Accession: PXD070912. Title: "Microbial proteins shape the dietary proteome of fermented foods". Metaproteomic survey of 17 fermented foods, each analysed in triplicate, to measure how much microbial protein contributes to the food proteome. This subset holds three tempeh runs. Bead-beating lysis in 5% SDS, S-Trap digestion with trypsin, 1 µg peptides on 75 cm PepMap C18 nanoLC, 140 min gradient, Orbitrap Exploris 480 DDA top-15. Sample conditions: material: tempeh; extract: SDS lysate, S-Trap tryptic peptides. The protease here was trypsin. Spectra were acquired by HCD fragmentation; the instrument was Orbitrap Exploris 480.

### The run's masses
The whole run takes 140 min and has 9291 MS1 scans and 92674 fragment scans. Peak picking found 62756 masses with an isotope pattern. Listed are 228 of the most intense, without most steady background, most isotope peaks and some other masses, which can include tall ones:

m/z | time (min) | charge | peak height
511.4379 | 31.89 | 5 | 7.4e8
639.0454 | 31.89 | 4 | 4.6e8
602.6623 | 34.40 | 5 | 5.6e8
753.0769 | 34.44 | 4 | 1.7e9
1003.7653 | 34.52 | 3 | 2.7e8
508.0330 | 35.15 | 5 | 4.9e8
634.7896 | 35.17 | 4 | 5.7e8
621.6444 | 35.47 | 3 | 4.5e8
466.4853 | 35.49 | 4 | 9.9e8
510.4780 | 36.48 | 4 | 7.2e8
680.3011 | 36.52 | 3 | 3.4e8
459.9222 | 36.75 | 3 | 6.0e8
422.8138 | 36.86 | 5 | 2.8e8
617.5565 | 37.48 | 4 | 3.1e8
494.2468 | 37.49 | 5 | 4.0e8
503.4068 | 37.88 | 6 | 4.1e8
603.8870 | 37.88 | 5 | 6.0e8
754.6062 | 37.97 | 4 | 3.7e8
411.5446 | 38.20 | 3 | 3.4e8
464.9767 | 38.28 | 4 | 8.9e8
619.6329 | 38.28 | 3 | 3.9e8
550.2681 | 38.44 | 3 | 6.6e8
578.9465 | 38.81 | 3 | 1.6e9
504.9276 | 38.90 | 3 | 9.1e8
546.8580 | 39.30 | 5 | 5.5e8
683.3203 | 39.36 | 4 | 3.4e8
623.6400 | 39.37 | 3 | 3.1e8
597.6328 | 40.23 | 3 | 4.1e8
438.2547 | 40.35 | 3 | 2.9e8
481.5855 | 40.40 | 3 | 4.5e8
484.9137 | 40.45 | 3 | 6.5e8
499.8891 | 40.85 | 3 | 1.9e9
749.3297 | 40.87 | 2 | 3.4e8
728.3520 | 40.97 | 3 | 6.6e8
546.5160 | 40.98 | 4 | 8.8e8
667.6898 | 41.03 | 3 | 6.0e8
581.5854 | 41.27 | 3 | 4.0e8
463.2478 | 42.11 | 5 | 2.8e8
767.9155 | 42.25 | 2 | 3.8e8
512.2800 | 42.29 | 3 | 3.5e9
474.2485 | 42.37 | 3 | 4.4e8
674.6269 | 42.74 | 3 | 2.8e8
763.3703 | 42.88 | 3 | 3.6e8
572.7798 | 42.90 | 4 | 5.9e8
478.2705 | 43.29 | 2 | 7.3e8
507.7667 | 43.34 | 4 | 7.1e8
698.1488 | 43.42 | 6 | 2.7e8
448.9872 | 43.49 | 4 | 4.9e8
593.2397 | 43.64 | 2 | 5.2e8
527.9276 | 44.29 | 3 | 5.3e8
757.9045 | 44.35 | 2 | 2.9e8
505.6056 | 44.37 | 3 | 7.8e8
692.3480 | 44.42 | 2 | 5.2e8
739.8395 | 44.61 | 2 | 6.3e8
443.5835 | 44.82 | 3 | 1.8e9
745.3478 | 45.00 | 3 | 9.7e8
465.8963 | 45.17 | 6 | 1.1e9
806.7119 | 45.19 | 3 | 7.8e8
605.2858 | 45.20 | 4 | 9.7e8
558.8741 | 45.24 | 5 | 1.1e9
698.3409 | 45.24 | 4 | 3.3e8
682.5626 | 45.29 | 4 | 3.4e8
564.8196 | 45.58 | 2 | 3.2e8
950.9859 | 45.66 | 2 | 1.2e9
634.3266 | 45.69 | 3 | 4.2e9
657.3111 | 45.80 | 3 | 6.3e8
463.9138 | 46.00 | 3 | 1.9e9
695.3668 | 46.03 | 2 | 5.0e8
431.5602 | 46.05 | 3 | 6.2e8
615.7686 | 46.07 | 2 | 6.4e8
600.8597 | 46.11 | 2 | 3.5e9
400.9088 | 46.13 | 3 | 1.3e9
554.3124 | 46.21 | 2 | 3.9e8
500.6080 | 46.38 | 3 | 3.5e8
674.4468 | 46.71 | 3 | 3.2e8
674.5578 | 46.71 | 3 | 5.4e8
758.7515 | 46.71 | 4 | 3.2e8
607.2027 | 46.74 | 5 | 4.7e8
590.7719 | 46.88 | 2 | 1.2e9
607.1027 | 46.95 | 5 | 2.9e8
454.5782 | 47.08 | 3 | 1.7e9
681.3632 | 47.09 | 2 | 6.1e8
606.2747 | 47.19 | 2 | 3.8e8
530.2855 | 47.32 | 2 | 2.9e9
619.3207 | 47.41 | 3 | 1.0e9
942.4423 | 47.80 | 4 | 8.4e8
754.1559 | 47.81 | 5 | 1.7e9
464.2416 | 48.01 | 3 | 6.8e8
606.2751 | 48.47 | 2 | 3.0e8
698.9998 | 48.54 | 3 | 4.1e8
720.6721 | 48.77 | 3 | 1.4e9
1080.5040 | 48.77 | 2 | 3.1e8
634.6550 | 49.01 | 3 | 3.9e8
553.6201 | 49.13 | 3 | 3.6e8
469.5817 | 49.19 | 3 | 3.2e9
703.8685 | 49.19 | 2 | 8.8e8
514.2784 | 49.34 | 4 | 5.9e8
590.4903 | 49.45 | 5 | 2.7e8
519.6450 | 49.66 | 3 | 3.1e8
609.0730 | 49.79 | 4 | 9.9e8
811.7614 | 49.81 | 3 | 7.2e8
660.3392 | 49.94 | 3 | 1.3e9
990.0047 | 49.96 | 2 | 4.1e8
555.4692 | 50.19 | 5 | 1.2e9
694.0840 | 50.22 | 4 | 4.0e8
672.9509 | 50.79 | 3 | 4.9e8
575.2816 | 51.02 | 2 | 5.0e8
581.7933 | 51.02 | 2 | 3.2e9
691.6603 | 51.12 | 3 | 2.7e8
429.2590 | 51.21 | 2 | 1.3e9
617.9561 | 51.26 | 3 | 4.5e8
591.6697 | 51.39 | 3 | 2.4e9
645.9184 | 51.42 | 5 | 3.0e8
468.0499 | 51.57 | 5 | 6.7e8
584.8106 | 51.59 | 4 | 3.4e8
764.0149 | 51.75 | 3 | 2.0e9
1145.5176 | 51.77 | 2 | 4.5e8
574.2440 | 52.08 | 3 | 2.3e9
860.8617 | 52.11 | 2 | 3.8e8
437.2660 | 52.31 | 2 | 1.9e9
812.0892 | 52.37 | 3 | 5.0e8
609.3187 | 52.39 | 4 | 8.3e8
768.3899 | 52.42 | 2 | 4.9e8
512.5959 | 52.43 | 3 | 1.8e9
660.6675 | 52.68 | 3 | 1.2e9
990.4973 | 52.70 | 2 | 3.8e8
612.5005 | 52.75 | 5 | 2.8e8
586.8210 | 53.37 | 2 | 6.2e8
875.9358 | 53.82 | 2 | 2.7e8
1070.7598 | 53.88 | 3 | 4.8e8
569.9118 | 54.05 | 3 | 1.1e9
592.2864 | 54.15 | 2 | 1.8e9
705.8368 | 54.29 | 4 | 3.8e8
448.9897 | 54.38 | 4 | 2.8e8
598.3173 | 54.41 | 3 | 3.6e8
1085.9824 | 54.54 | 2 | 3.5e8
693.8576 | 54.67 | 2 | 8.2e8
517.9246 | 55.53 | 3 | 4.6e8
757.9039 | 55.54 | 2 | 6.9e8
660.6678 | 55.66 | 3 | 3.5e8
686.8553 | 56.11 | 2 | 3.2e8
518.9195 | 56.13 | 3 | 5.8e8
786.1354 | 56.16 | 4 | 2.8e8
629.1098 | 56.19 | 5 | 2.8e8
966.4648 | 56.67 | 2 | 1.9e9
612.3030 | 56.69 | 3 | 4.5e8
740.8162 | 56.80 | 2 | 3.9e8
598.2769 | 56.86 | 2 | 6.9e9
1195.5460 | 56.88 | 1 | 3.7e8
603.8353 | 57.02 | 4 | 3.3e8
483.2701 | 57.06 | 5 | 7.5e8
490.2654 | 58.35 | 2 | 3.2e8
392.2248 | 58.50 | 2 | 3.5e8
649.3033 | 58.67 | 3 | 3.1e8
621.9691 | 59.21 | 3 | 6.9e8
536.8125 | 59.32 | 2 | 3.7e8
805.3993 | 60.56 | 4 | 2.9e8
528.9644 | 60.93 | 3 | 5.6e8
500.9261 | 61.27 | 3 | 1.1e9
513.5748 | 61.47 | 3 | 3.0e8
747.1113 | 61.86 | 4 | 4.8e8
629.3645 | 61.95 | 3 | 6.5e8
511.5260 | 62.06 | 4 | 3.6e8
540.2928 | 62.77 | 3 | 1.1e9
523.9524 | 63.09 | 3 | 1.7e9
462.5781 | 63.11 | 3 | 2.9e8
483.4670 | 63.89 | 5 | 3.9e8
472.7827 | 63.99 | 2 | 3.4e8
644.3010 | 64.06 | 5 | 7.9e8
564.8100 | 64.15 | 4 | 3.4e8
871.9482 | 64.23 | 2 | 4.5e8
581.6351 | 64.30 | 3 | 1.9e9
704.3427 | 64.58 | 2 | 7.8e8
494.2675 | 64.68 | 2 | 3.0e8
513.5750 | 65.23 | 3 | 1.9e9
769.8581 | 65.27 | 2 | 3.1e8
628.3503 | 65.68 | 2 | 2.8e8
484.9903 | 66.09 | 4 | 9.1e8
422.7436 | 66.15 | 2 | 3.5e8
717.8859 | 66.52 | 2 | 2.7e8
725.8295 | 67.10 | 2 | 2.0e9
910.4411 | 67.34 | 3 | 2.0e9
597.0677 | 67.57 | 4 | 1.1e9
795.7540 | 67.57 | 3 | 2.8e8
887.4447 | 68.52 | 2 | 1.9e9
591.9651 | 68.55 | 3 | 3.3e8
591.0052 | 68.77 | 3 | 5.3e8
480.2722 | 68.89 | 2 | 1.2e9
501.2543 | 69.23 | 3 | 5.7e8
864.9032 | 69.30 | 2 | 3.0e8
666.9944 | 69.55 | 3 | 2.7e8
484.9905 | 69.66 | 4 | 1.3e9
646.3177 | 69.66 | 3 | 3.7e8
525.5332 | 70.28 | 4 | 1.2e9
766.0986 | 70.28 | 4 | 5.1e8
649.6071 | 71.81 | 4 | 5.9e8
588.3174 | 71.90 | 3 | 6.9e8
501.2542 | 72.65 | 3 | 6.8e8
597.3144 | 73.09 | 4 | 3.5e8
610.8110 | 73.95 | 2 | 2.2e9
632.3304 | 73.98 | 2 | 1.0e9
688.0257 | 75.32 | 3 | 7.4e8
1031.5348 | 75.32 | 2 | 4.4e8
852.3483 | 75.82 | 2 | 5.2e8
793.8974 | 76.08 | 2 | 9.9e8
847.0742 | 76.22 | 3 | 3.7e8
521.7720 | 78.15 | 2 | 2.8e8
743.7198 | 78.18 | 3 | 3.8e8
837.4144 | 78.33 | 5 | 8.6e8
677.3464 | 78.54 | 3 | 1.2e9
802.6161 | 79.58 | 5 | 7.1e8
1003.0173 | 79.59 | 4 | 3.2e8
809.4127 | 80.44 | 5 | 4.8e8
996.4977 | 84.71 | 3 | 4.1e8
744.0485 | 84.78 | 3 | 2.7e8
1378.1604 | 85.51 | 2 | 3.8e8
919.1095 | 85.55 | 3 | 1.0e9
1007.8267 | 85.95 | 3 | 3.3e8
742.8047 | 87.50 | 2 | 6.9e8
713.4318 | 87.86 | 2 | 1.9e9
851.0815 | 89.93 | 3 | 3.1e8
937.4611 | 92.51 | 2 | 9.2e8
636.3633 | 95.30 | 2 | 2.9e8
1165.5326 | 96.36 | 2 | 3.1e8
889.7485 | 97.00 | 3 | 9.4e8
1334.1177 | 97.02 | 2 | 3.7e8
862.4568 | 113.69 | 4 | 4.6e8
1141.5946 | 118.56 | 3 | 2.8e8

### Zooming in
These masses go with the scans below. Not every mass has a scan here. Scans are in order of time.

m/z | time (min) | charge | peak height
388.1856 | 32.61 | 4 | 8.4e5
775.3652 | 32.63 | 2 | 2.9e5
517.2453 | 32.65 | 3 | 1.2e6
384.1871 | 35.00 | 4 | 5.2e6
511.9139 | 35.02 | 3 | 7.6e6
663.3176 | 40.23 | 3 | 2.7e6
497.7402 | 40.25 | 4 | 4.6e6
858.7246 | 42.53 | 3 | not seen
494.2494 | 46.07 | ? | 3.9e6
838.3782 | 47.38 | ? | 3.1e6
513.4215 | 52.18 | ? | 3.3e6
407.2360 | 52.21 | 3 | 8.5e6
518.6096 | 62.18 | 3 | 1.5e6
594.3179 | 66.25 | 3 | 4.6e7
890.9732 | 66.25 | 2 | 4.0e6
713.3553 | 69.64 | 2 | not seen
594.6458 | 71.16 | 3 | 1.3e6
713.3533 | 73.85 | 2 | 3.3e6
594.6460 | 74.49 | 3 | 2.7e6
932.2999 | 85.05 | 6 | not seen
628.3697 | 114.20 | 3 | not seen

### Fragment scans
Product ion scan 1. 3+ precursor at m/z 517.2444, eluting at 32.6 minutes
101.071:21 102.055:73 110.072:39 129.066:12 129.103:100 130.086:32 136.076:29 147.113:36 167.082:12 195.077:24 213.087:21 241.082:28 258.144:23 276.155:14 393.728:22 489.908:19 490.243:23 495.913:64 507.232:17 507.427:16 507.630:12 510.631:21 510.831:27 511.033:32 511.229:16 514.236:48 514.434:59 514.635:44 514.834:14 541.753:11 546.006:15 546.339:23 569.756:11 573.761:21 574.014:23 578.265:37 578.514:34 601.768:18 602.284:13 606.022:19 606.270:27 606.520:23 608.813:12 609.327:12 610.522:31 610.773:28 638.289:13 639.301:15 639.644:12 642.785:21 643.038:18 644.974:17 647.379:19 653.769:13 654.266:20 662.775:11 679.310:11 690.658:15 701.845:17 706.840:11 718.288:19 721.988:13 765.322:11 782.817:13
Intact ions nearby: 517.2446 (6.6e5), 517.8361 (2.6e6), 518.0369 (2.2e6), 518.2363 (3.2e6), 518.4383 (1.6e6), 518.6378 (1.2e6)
Ions assigned:
- y1, 147.113
- y6, 647.379
- y10++, 608.813
- y12++, 701.845
- y1-H2O, 129.103
- y1-NH3, 130.086
- p-CH4SO+++, 495.913
- Imm-E, 102.055
- Imm-Y, 136.076
Proposed sequence: M[+15.9949]GEYKDYTAEKAK - 90%

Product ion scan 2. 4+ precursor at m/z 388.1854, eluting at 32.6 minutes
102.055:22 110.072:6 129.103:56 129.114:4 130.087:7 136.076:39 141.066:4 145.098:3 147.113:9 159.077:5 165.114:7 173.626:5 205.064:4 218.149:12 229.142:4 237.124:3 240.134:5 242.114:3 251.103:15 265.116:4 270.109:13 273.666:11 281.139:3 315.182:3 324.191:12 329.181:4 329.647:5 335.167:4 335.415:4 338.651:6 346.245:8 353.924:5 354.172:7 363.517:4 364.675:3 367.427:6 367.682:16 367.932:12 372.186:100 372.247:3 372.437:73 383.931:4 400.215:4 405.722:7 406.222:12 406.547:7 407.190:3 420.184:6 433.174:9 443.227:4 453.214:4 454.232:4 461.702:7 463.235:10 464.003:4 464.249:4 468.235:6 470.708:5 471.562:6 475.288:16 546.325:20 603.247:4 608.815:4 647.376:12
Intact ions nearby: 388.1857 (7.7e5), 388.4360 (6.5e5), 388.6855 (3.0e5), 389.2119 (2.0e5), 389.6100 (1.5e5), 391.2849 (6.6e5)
The same neutral mass as scan 1, at another charge and at about the same time. Shared peaks include that scan's y1, y6 and y10++.
Ions assigned:
- y1, 147.113
- y2, 218.149
- y3, 346.245
- y3++, 173.626
- y4, 475.288
- y5, 546.325
- y5++, 273.666
- y6, 647.376
- y6++, 324.191
- y7++, 405.722
- y8++, 463.235
- y10++, 608.815
- y12+++, 468.235
- b2, 205.064
- y1-H2O, 129.103
- y1-NH3, 130.087
- y3-NH3++, 165.114
- y4-H2O++, 229.142
- y6-H2O++, 315.182
- y8-H2O++, 454.232
- b2-CH4SO, 141.066
- b3-CH4SO, 270.109
- b4-CH4SO, 433.174
- p-CH4SO++++, 372.186
- p-NH3++++, 383.931
- internal AEK, 329.181
- internal YKD, 407.190
- Imm-E, 102.055
- Imm-Y, 136.076
- p-CH4SO++++ isotope, 372.437
Proposed sequence: M[+15.9949]GEYKDYTAEKAK - 99%

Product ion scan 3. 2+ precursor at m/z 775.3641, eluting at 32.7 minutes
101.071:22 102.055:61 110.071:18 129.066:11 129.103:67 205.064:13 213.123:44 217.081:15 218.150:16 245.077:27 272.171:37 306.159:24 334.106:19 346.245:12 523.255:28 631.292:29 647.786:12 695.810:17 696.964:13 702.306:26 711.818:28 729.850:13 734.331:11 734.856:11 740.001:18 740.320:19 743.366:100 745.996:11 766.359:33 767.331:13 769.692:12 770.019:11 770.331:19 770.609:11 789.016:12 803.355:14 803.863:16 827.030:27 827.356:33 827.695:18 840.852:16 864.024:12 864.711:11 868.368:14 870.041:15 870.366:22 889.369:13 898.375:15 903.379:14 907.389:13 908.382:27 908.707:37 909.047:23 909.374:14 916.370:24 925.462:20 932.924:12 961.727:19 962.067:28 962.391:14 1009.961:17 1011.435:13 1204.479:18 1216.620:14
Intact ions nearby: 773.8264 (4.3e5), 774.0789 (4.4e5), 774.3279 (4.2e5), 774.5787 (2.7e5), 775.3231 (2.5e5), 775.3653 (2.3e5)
The same neutral mass as scan 2, in a different charge state and at about the same time. The peaks in common include that scan's b2, y2 and y3.
Ions assigned:
- y2, 218.150
- y3, 346.245
- y8, 925.462
- y10, 1216.620
- b2, 205.064
- b3, 334.106
- b10, 1204.479
- b12++, 702.306
- y1-H2O, 129.103
- b9-CH4SO, 1011.435
- p-CH4SO++, 743.366
- p-H2O++, 766.359
- Imm-E, 102.055
Proposed sequence: M[+15.9949]GEYKDYTAEKAK - 90%

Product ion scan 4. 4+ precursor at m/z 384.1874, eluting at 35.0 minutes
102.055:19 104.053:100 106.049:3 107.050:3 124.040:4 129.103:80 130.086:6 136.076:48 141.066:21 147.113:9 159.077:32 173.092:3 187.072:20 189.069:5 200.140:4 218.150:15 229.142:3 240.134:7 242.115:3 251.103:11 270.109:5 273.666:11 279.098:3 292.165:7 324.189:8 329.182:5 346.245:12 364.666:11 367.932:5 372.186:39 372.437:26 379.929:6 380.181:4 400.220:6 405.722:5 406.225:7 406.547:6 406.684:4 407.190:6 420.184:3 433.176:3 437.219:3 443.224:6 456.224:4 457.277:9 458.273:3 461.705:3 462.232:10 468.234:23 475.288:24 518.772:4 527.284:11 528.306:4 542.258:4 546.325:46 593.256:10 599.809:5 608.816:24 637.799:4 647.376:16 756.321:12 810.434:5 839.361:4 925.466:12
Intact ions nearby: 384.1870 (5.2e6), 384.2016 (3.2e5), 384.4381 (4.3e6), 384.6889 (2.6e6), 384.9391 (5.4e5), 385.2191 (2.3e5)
Relative to scan 1, this peptide measures about 15.99 Da lighter. The peaks in common include scan 1's y1, y6 and y10++.
Ions assigned:
- y1, 147.113
- y2, 218.150
- y3, 346.245
- y4, 475.288
- y5, 546.325
- y5++, 273.666
- y6, 647.376
- y6++, 324.189
- y7, 810.434
- y7++, 405.722
- y8, 925.466
- y9++, 527.284
- y10++, 608.816
- y12+++, 468.234
- b2, 189.069
- y1-H2O, 129.103
- y1-NH3, 130.086
- y2-H2O, 200.140
- y4-H2O, 457.277
- y4-H2O++, 229.142
- y9-NH3++, 518.772
- y10-H2O++, 599.809
- p-NH3++++, 379.929
- internal GE-CO, 159.077
- internal TA, 173.092
- internal GE, 187.072
- internal DY-CO, 251.103
- internal DY, 279.098
- internal YK, 292.165
- internal AEK, 329.182
- internal AEKA, 400.220
- internal YKD, 407.190
- Imm-E, 102.055
- Imm-M, 104.053
- Imm-Y, 136.076
- p-NH3++++ isotope, 380.181
Proposed sequence: MGEYKDYTAEKAK - 99%

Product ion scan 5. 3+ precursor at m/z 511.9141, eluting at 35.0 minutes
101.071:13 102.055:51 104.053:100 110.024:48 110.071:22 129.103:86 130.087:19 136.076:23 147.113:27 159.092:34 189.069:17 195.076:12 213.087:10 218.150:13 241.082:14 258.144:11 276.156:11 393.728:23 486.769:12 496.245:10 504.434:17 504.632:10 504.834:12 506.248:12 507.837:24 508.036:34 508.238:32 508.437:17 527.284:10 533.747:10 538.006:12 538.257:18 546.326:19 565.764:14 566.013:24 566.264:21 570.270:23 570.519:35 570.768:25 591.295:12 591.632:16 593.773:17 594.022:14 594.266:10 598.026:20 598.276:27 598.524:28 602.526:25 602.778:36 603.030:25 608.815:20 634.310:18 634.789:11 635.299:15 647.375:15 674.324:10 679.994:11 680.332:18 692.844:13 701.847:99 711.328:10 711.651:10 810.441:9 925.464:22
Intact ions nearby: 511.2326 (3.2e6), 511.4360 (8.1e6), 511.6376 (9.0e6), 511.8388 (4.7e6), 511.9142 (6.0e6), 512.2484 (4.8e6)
The same neutral mass as scan 4, at another charge and at about the same time. Recurring here: scan 4's y1, y2, y5, y6, y7, y8, y9++ and y10++.
Ions assigned:
- y1, 147.113
- y2, 218.150
- y5, 546.326
- y6, 647.375
- y7, 810.441
- y8, 925.464
- y9++, 527.284
- y10++, 608.815
- y12++, 701.847
- b2, 189.069
- y1-H2O, 129.103
- y1-NH3, 130.087
- y12-H2O++, 692.844
- internal KDYT, 508.238
- Imm-E, 102.055
- Imm-M, 104.053
- Imm-Y, 136.076
Proposed sequence: MGEYKDYTAEKAK - 99%

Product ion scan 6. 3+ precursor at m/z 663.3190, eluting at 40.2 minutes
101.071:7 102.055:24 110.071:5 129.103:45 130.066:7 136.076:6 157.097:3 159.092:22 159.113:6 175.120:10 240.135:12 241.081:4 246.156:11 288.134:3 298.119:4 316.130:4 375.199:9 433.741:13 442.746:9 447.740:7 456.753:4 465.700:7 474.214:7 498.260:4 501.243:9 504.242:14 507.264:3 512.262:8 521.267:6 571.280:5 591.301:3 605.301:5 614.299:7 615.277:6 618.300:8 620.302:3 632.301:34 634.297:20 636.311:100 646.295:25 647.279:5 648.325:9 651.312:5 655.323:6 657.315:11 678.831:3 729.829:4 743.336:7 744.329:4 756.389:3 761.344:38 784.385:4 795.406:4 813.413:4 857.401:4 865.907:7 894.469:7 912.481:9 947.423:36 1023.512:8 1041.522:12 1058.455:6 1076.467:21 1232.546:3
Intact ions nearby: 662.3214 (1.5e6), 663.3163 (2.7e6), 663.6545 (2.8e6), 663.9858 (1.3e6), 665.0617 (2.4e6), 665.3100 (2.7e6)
Ions assigned:
- y1, 175.120
- y2, 246.156
- y3, 375.199
- y4, 504.242
- y5, 632.301
- y6, 761.344
- y7, 947.423
- y7++, 474.214
- y8, 1076.467
- y10, 1232.546
- y12++, 729.829
- y15++, 865.907
- y16+++, 620.302
- b7, 756.389
- b8, 813.413
- b9, 912.481
- b10, 1041.522
- b10++, 521.267
- b11++, 614.299
- b12++, 678.831
- y5-NH3, 615.277
- y6-H2O, 743.336
- y7-NH3++, 465.700
- y8-H2O, 1058.455
- b2-H2O, 240.135
- b8-H2O, 795.406
- b9-H2O, 894.469
- b9-H2O++, 447.740
- b10-H2O, 1023.512
- b10-H2O++, 512.262
- b11-H2O++, 605.301
- a1, 102.055
- p-H2O+++, 657.315
- internal GV-CO, 129.103
- internal GV, 157.097
- internal EW-CO, 288.134
- internal EW-H2O, 298.119
- internal EW, 316.130
- Imm-Q, 101.071
- Imm-W, 159.092
Proposed sequence: EKGKSPEGVEWEQEEAR - 99%

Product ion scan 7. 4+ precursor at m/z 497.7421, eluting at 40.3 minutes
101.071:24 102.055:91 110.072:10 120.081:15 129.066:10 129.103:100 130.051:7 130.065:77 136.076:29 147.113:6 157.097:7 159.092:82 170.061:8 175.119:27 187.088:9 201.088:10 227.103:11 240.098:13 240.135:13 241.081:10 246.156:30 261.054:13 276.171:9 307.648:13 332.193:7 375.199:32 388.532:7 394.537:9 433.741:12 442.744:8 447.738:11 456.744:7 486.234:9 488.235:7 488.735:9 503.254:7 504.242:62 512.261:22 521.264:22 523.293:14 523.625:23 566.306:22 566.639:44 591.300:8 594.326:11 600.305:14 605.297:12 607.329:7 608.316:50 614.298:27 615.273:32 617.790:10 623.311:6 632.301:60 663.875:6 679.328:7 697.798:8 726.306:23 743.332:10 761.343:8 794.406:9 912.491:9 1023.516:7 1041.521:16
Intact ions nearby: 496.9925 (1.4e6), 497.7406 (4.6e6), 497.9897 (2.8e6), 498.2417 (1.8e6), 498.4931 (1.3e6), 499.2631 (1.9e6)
The same neutral mass as scan 6, at another charge and at about the same time. Shared peaks include scan 6's b10, b10++, y1, y2, y3, y4, y5 and y6.
Ions assigned:
- y1, 175.119
- y2, 246.156
- y3, 375.199
- y4, 504.242
- y5, 632.301
- y6, 761.343
- b9++, 456.744
- b10, 1041.521
- b10++, 521.264
- y4-H2O, 486.234
- y5-NH3, 615.273
- y5-H2O++, 307.648
- y6-H2O, 743.332
- b2-H2O, 240.135
- b9-H2O++, 447.738
- b10-H2O, 1023.516
- b10-H2O++, 512.261
- b11-H2O++, 605.297
- a1, 102.055
- internal GV-CO, 129.103
- internal GV, 157.097
- internal EA, 201.088
- internal PE, 227.103
- Imm-Q, 101.071
- Imm-W, 159.092
Proposed sequence: EKGKSPEGVEWEQEEAR - 99%

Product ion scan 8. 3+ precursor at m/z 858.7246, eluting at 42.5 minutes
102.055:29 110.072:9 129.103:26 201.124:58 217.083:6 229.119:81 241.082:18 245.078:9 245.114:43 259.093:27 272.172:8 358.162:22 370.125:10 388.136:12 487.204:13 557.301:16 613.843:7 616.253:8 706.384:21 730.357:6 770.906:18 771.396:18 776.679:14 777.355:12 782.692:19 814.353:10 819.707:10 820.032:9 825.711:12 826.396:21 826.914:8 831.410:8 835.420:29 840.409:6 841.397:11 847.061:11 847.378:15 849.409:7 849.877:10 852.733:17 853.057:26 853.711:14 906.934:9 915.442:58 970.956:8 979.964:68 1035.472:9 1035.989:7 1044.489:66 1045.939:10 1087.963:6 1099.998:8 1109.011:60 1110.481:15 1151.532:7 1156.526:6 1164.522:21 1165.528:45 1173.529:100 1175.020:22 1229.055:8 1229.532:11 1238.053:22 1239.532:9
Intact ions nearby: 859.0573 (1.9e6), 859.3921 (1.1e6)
Ions assigned:
- y2, 245.114
- y9++, 557.301
- y10++, 613.843
- y12++, 706.384
- y13++, 770.906
- y14++, 835.420
- y15++, 915.442
- y16++, 979.964
- y17++, 1044.489
- y18++, 1109.011
- y19++, 1173.529
- y19+++, 782.692
- y20++, 1238.053
- b2, 229.119
- b3, 358.162
- b4, 487.204
- b5, 616.253
- b19++, 1165.528
- y14-NH3++, 826.914
- y15-NH3++, 906.934
- y16-H2O++, 970.956
- y17-H2O++, 1035.472
- y18-H2O++, 1099.998
- y19-H2O++, 1164.522
- y20-H2O++, 1229.055
- y20-NH3++, 1229.532
- b19-H2O++, 1156.526
- a2, 201.124
- p-NH3+++, 853.057
- internal EE-H2O, 241.082
- internal EE, 259.093
- internal EEE-H2O, 370.125
- internal EEE, 388.136
- Imm-E, 102.055
- Imm-H, 110.072
Proposed sequence: VEEEEEC[+57.0215]EEGQIPRPRPQHPE - 99%

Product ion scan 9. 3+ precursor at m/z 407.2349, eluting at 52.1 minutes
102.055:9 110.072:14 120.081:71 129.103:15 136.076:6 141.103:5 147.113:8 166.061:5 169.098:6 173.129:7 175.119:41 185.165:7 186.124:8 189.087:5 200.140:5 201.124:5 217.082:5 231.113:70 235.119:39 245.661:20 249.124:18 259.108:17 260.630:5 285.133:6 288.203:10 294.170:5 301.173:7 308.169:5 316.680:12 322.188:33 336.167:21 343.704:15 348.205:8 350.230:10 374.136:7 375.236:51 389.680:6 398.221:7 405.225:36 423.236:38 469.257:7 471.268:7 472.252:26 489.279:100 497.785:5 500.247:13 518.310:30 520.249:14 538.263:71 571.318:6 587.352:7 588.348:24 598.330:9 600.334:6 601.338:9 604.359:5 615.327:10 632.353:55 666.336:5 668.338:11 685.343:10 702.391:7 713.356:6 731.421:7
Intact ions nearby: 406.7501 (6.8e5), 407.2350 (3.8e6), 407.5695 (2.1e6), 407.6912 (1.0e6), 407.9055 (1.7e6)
Ions assigned:
- y1, 175.119
- y2, 288.203
- y3, 375.236
- y4, 489.279
- y5, 588.348
- y6, 702.391
- b2, 235.119
- b3, 348.205
- b4, 405.225
- b5, 518.310
- b6, 632.353
- b6++, 316.680
- b7, 731.421
- b8++, 423.236
- y4-H2O, 471.268
- y4-NH3, 472.252
- y5-NH3, 571.318
- b6-NH3, 615.327
- b6-NH3++, 308.169
- a6, 604.359
- internal SI-CO, 173.129
- internal SI, 201.124
- Imm-H, 110.072
Proposed sequence: PHIGINVNSIR - 99%

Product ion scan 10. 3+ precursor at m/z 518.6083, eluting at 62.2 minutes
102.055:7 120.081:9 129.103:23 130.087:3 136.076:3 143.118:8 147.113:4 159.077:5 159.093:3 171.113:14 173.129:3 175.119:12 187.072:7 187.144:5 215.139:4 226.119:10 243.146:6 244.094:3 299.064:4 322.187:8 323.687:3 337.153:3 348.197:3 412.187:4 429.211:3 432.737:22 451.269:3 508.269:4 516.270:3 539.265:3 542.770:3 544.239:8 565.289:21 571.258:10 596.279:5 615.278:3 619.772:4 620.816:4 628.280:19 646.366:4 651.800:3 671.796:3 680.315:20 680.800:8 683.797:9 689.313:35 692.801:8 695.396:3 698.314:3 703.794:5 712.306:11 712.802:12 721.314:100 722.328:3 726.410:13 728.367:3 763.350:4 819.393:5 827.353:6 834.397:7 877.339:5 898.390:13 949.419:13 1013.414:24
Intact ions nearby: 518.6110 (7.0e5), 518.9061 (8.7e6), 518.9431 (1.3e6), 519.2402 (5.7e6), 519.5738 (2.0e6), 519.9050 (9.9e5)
Ions assigned:
- y1, 175.119
- y4, 516.270
- y6, 726.410
- y9++, 542.770
- y11++, 620.816
- b2, 215.139
- a2, 187.144
- Imm-E, 102.055
- Imm-F, 120.081
Proposed sequence: LTVGVDNEPIFHGR - 55%

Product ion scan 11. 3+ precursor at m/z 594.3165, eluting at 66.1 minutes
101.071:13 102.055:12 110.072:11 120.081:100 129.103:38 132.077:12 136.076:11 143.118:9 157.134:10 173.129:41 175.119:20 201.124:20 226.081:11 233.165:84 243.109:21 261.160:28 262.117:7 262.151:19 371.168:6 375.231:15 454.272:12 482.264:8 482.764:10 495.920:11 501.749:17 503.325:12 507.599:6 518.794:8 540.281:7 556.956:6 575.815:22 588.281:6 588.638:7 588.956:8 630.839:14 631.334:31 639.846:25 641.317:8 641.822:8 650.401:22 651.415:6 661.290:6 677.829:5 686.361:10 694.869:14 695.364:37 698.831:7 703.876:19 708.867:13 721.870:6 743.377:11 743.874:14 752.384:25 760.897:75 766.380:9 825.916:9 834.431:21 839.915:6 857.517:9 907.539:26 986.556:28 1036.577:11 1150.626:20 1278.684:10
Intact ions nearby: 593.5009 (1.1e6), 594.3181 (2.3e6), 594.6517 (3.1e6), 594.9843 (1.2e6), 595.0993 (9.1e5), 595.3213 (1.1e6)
Ions assigned:
- y1, 175.119
- y2, 262.151
- y3, 375.231
- y4, 503.325
- y5, 650.401
- y8, 907.539
- y8++, 454.272
- y9, 1036.577
- y9++, 518.794
- y10, 1150.626
- y10++, 575.815
- y11, 1278.684
- y11++, 639.846
- y12++, 703.876
- y13++, 760.897
- y13+++, 507.599
- y14++, 834.431
- b2, 261.160
- y11-H2O++, 630.839
- y11-NH3++, 631.334
- y12-H2O++, 694.869
- y12-NH3++, 695.364
- y13-NH3++, 752.384
- y14-NH3++, 825.916
- a2, 233.165
- p-NH3+++, 588.638
- internal SI-CO, 173.129
- internal SI, 201.124
- internal NQ, 243.109
- internal FN, 262.117
- internal NQQ, 371.168
- Imm-Q, 101.071
- Imm-E, 102.055
- Imm-F, 120.081
Proposed sequence: LFNQQNEGSIFKISR - 99%

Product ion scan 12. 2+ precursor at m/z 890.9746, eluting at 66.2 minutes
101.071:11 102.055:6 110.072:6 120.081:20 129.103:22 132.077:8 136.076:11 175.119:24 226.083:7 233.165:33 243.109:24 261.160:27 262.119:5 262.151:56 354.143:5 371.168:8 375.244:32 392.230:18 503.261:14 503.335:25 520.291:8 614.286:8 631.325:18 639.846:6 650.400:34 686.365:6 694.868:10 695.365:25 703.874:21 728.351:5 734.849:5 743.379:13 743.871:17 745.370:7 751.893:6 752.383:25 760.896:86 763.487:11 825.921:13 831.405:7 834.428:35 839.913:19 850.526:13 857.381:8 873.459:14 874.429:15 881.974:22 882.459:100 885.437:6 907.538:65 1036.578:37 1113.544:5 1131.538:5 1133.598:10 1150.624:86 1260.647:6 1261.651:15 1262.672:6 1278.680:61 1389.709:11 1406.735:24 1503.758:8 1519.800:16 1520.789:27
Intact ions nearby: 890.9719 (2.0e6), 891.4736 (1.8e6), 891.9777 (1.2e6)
The same neutral mass as scan 11, in a different charge state and at about the same time. Recurring here: that scan's y8, y9, y10, y11, y11++, y12++, y13++ and y14++.
Ions assigned:
- y1, 175.119
- y2, 262.151
- y4, 503.335
- y5, 650.400
- y6, 763.487
- y7, 850.526
- y8, 907.538
- y9, 1036.578
- y10, 1150.624
- y11, 1278.680
- y11++, 639.846
- y12, 1406.735
- y12++, 703.874
- y13, 1520.789
- y13++, 760.896
- y14++, 834.428
- b2, 261.160
- b4, 503.261
- b5, 631.325
- b6, 745.370
- b10, 1131.538
- b13, 1519.800
- y10-NH3, 1133.598
- y11-NH3, 1261.651
- y12-NH3, 1389.709
- y12-H2O++, 694.868
- y12-NH3++, 695.365
- y13-NH3, 1503.758
- y13-NH3++, 752.383
- y14-NH3++, 825.921
- b5-NH3, 614.286
- b7-NH3, 857.381
- b10-H2O, 1113.544
- b13-NH3++, 751.893
- a2, 233.165
- p-H2O++, 881.974
- p-NH3++, 882.459
- internal NQ, 243.109
- internal FN, 262.119
- internal NQQ, 371.168
- Imm-Q, 101.071
- Imm-E, 102.055
- Imm-F, 120.081
Proposed sequence: LFNQQNEGSIFKISR - 99%

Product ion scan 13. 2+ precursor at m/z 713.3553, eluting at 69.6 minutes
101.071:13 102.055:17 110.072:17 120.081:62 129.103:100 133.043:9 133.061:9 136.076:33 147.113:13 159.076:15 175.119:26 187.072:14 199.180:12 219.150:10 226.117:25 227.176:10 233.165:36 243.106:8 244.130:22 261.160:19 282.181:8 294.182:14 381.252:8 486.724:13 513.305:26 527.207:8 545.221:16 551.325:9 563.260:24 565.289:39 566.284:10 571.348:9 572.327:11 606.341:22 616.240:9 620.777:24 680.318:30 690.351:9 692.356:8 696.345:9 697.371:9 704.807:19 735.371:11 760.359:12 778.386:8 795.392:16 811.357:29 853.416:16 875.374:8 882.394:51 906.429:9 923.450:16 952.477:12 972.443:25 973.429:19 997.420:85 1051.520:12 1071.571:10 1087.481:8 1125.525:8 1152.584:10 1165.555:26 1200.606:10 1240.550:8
Compared with scan 11, the neutral mass is about 355.23 Da lighter. Shared peaks include scan 11's b2. Shifted by that mass: that scan's y10 to 795.392 (y7 here), y11 to 923.450 (y8 here).
Ions assigned:
- y1, 147.113
- y2, 294.182
- y5, 551.325
- y7, 795.392
- y8, 923.450
- y9, 1051.520
- y10, 1165.555
- b2, 261.160
- y1-H2O, 129.103
- y8-NH3, 906.429
- a2, 233.165
- Imm-Q, 101.071
- Imm-E, 102.055
- Imm-F, 120.081
Proposed sequence: LFNQQN[+0.9840]EGSIFK - 95%

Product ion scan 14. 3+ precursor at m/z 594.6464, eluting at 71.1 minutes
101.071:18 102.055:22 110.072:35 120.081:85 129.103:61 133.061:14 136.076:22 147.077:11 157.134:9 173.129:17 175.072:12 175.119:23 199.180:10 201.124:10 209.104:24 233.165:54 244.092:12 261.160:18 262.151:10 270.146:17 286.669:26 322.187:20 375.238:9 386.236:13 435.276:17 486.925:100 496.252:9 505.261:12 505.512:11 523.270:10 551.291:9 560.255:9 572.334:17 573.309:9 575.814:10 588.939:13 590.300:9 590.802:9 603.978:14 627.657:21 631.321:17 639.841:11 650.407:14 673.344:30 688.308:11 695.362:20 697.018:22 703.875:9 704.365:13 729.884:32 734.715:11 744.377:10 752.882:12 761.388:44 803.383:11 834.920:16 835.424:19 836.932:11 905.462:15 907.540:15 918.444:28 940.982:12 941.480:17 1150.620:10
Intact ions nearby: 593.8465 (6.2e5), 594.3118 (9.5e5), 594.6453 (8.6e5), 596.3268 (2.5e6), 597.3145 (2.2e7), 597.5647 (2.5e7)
Relative to scan 12, this peptide measures about 0.98 Da heavier. Shared peaks include scan 12's b2, y1, y2, y5, y8, y10, y11++ and y12++. Shifted by that mass, divided by the ion's charge: that scan's y13++ to 761.388, y14++ to 834.920.
Ions assigned:
- y1, 175.119
- y2, 262.151
- y3, 375.238
- y5, 650.407
- y8, 907.540
- y10, 1150.620
- y10++, 575.814
- y11++, 639.841
- y12++, 703.875
- y13++, 761.388
- y14++, 834.920
- b2, 261.160
- y12-NH3++, 695.362
- y13-NH3++, 752.882
- a2, 233.165
- Imm-Q, 101.071
- Imm-E, 102.055
- Imm-F, 120.081
- y14++ isotope, 835.424
Proposed sequence: LFN[+0.9840]QQNEGSIFKISR - 70% or LFNQ[+0.9840]QNEGSIFKISR - 25%
Same sequence; the site is what is uncertain.

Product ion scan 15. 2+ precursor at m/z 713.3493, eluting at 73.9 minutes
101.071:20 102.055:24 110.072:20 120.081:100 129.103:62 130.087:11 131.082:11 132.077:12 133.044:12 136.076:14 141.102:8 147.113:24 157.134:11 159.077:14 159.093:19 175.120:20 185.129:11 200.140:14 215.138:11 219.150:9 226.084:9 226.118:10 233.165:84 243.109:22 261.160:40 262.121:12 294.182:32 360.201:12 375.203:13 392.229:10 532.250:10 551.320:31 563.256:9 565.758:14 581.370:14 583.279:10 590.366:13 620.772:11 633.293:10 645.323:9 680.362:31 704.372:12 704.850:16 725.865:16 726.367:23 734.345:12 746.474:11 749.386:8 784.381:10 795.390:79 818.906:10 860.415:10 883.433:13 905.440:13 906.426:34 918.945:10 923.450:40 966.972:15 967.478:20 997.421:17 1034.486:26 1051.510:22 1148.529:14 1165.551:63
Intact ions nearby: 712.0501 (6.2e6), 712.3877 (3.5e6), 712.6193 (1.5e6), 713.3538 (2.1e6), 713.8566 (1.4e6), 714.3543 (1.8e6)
Same precursor as scan 13, but 4 min later. Shared peaks include scan 13's b2, y1, y2, y5, y7, y8, y9 and y10.
Ions assigned:
- y1, 147.113
- y2, 294.182
- y5, 551.320
- y6, 680.362
- y7, 795.390
- y8, 923.450
- y9, 1051.510
- y10, 1165.551
- y10++, 583.279
- b2, 261.160
- b3, 375.203
- y1-H2O, 129.103
- y1-NH3, 130.087
- y8-H2O, 905.440
- y8-NH3, 906.426
- y9-NH3, 1034.486
- y10-NH3, 1148.529
- a2, 233.165
- internal NQ, 243.109
- internal FN, 262.121
- Imm-Q, 101.071
- Imm-E, 102.055
- Imm-F, 120.081
Proposed sequence: LFNQQN[+0.9840]EGSIFK - 90%

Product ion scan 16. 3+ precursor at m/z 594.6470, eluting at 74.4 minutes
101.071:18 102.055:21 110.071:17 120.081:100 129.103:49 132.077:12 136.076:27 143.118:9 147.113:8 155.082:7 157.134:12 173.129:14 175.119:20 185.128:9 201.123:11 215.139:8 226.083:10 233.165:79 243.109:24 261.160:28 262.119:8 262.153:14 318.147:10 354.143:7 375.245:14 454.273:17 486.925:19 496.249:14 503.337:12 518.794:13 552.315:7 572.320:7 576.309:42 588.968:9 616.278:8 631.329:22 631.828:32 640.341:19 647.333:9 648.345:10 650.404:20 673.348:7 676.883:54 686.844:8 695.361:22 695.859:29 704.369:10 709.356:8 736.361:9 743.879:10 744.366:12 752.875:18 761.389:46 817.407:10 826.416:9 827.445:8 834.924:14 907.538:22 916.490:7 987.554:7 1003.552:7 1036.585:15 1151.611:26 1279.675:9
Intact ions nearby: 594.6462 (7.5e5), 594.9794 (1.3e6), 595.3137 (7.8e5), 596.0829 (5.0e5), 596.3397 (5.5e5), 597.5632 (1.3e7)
Relative to scan 12, the neutral mass is about 0.98 Da heavier. The peaks in common include that scan's b2, b5, y1, y2, y4, y5, y8 and y9. Shifted by that mass, divided by the ion's charge: that scan's y10 to 1151.611, y11 to 1279.675, y11++ to 640.341, y12++ to 704.369, y13++ to 761.389.
Ions assigned:
- y1, 175.119
- y2, 262.153
- y4, 503.337
- y5, 650.404
- y8, 907.538
- y8++, 454.273
- y9, 1036.585
- y9++, 518.794
- y10, 1151.611
- y10++, 576.309
- y11, 1279.675
- y11++, 640.341
- y12++, 704.369
- y13++, 761.389
- y14++, 834.924
- b2, 261.160
- b5, 631.329
- y11-NH3++, 631.828
- y12-H2O++, 695.361
- y12-NH3++, 695.859
- y13-NH3++, 752.875
- y14-NH3++, 826.416
- a2, 233.165
- p-NH3+++, 588.968
- internal SI-CO, 173.129
- internal SI, 201.123
- internal NQ, 243.109
- internal FN, 262.119
- Imm-Q, 101.071
- Imm-E, 102.055
- Imm-F, 120.081
Proposed sequence: LFNQQN[+0.9840]EGSIFKISR - 99%

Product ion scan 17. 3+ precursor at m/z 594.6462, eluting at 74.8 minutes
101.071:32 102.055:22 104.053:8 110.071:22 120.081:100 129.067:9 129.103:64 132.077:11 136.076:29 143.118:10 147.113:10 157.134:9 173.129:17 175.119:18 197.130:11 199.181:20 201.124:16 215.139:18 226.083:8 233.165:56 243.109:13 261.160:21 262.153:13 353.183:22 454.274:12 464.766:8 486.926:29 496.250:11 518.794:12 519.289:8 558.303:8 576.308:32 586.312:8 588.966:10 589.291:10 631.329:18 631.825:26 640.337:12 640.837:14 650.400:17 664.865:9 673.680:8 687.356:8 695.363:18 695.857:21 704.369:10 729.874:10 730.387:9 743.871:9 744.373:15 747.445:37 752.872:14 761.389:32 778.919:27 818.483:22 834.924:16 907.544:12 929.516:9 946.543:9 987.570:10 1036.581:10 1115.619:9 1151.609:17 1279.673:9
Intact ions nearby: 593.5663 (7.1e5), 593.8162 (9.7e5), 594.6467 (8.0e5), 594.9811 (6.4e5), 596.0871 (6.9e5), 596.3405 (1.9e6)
The same precursor as scan 16 and at about the same time. The peaks in common include that scan's y9++, y10, y10++, y11, y11++, y12++, y13++ and y14++.
Ions assigned:
- y1, 175.119
- y2, 262.153
- y5, 650.400
- y8, 907.544
- y8++, 454.274
- y9, 1036.581
- y9++, 518.794
- y10, 1151.609
- y10++, 576.308
- y11, 1279.673
- y11++, 640.337
- y12++, 704.369
- y13++, 761.389
- y14++, 834.924
- b2, 261.160
- y11-NH3++, 631.825
- y12-H2O++, 695.363
- y12-NH3++, 695.857
- y13-NH3++, 752.872
- a2, 233.165
- p-NH3+++, 588.966
- internal SI-CO, 173.129
- internal SI, 201.124
- internal NQ, 243.109
- Imm-Q, 101.071
- Imm-E, 102.055
- Imm-F, 120.081
- y11++ isotope, 640.837
Proposed sequence: LFNQQN[+0.9840]EGSIFKISR - 99%

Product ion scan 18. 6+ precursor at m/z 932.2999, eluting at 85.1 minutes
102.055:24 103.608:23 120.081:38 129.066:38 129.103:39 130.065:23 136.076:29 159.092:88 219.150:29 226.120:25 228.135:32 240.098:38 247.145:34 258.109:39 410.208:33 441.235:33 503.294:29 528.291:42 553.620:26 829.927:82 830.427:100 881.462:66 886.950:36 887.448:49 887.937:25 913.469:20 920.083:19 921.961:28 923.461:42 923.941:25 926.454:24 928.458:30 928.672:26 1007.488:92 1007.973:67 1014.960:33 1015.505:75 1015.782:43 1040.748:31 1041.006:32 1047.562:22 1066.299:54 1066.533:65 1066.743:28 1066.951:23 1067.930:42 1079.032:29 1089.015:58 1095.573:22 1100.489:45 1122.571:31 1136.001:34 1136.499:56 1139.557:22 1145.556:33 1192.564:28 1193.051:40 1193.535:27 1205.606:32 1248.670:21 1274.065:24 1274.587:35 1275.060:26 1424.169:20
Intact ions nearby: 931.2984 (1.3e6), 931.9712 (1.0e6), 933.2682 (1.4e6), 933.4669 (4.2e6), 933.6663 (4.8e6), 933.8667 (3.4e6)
Ions assigned: nothing assigned
Proposed sequence: no peptide assigned

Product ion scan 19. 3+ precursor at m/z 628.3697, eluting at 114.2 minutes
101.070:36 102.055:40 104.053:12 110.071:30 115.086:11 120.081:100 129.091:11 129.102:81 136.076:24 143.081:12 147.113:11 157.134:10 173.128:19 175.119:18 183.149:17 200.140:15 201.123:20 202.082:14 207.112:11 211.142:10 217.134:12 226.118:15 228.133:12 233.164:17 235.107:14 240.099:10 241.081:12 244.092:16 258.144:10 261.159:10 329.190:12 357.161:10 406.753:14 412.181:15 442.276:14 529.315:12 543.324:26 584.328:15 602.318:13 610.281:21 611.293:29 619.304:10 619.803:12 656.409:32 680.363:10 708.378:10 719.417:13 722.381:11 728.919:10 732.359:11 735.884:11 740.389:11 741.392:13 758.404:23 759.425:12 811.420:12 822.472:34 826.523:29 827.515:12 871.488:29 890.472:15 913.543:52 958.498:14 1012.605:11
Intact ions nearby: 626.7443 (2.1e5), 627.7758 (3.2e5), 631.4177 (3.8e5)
Ions assigned:
- y1, 175.119
- y3, 329.190
- y4, 442.276
- y5, 543.324
- y6, 656.409
- y8, 826.523
- y9, 913.543
- y10, 1012.605
- b8, 758.404
- b9, 871.488
- b3-H2O++, 120.081
- b8-H2O, 740.389
- a2, 101.070
- internal SGL, 258.144
Proposed sequence: AGKDLVSSLVSGLLTIGPR - 99%

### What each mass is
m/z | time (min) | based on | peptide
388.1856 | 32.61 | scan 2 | M[+15.9949]GEYKDYTAEKAK
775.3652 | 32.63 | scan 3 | M[+15.9949]GEYKDYTAEKAK
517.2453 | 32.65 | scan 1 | M[+15.9949]GEYKDYTAEKAK
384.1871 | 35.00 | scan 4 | MGEYKDYTAEKAK
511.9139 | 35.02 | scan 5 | MGEYKDYTAEKAK
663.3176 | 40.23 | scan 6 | EKGKSPEGVEWEQEEAR
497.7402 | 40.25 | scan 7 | EKGKSPEGVEWEQEEAR
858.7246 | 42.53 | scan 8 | VEEEEEC[+57.0215]EEGQIPRPRPQHPE
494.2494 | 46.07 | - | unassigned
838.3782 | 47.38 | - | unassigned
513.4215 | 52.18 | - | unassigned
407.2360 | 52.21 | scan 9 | PHIGINVNSIR
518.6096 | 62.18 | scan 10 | LTVGVDNEPIFHGR (uncertain)
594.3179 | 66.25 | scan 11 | LFNQQNEGSIFKISR
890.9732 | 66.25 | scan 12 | LFNQQNEGSIFKISR
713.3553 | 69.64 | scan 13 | LFNQQN[+0.9840]EGSIFK
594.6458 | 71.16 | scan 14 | LFN[+0.9840]QQNEGSIFKISR (site uncertain)
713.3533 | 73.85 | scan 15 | LFNQQN[+0.9840]EGSIFK
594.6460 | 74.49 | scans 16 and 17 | LFNQQN[+0.9840]EGSIFKISR
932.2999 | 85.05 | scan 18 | unassigned
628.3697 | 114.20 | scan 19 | AGKDLVSSLVSGLLTIGPR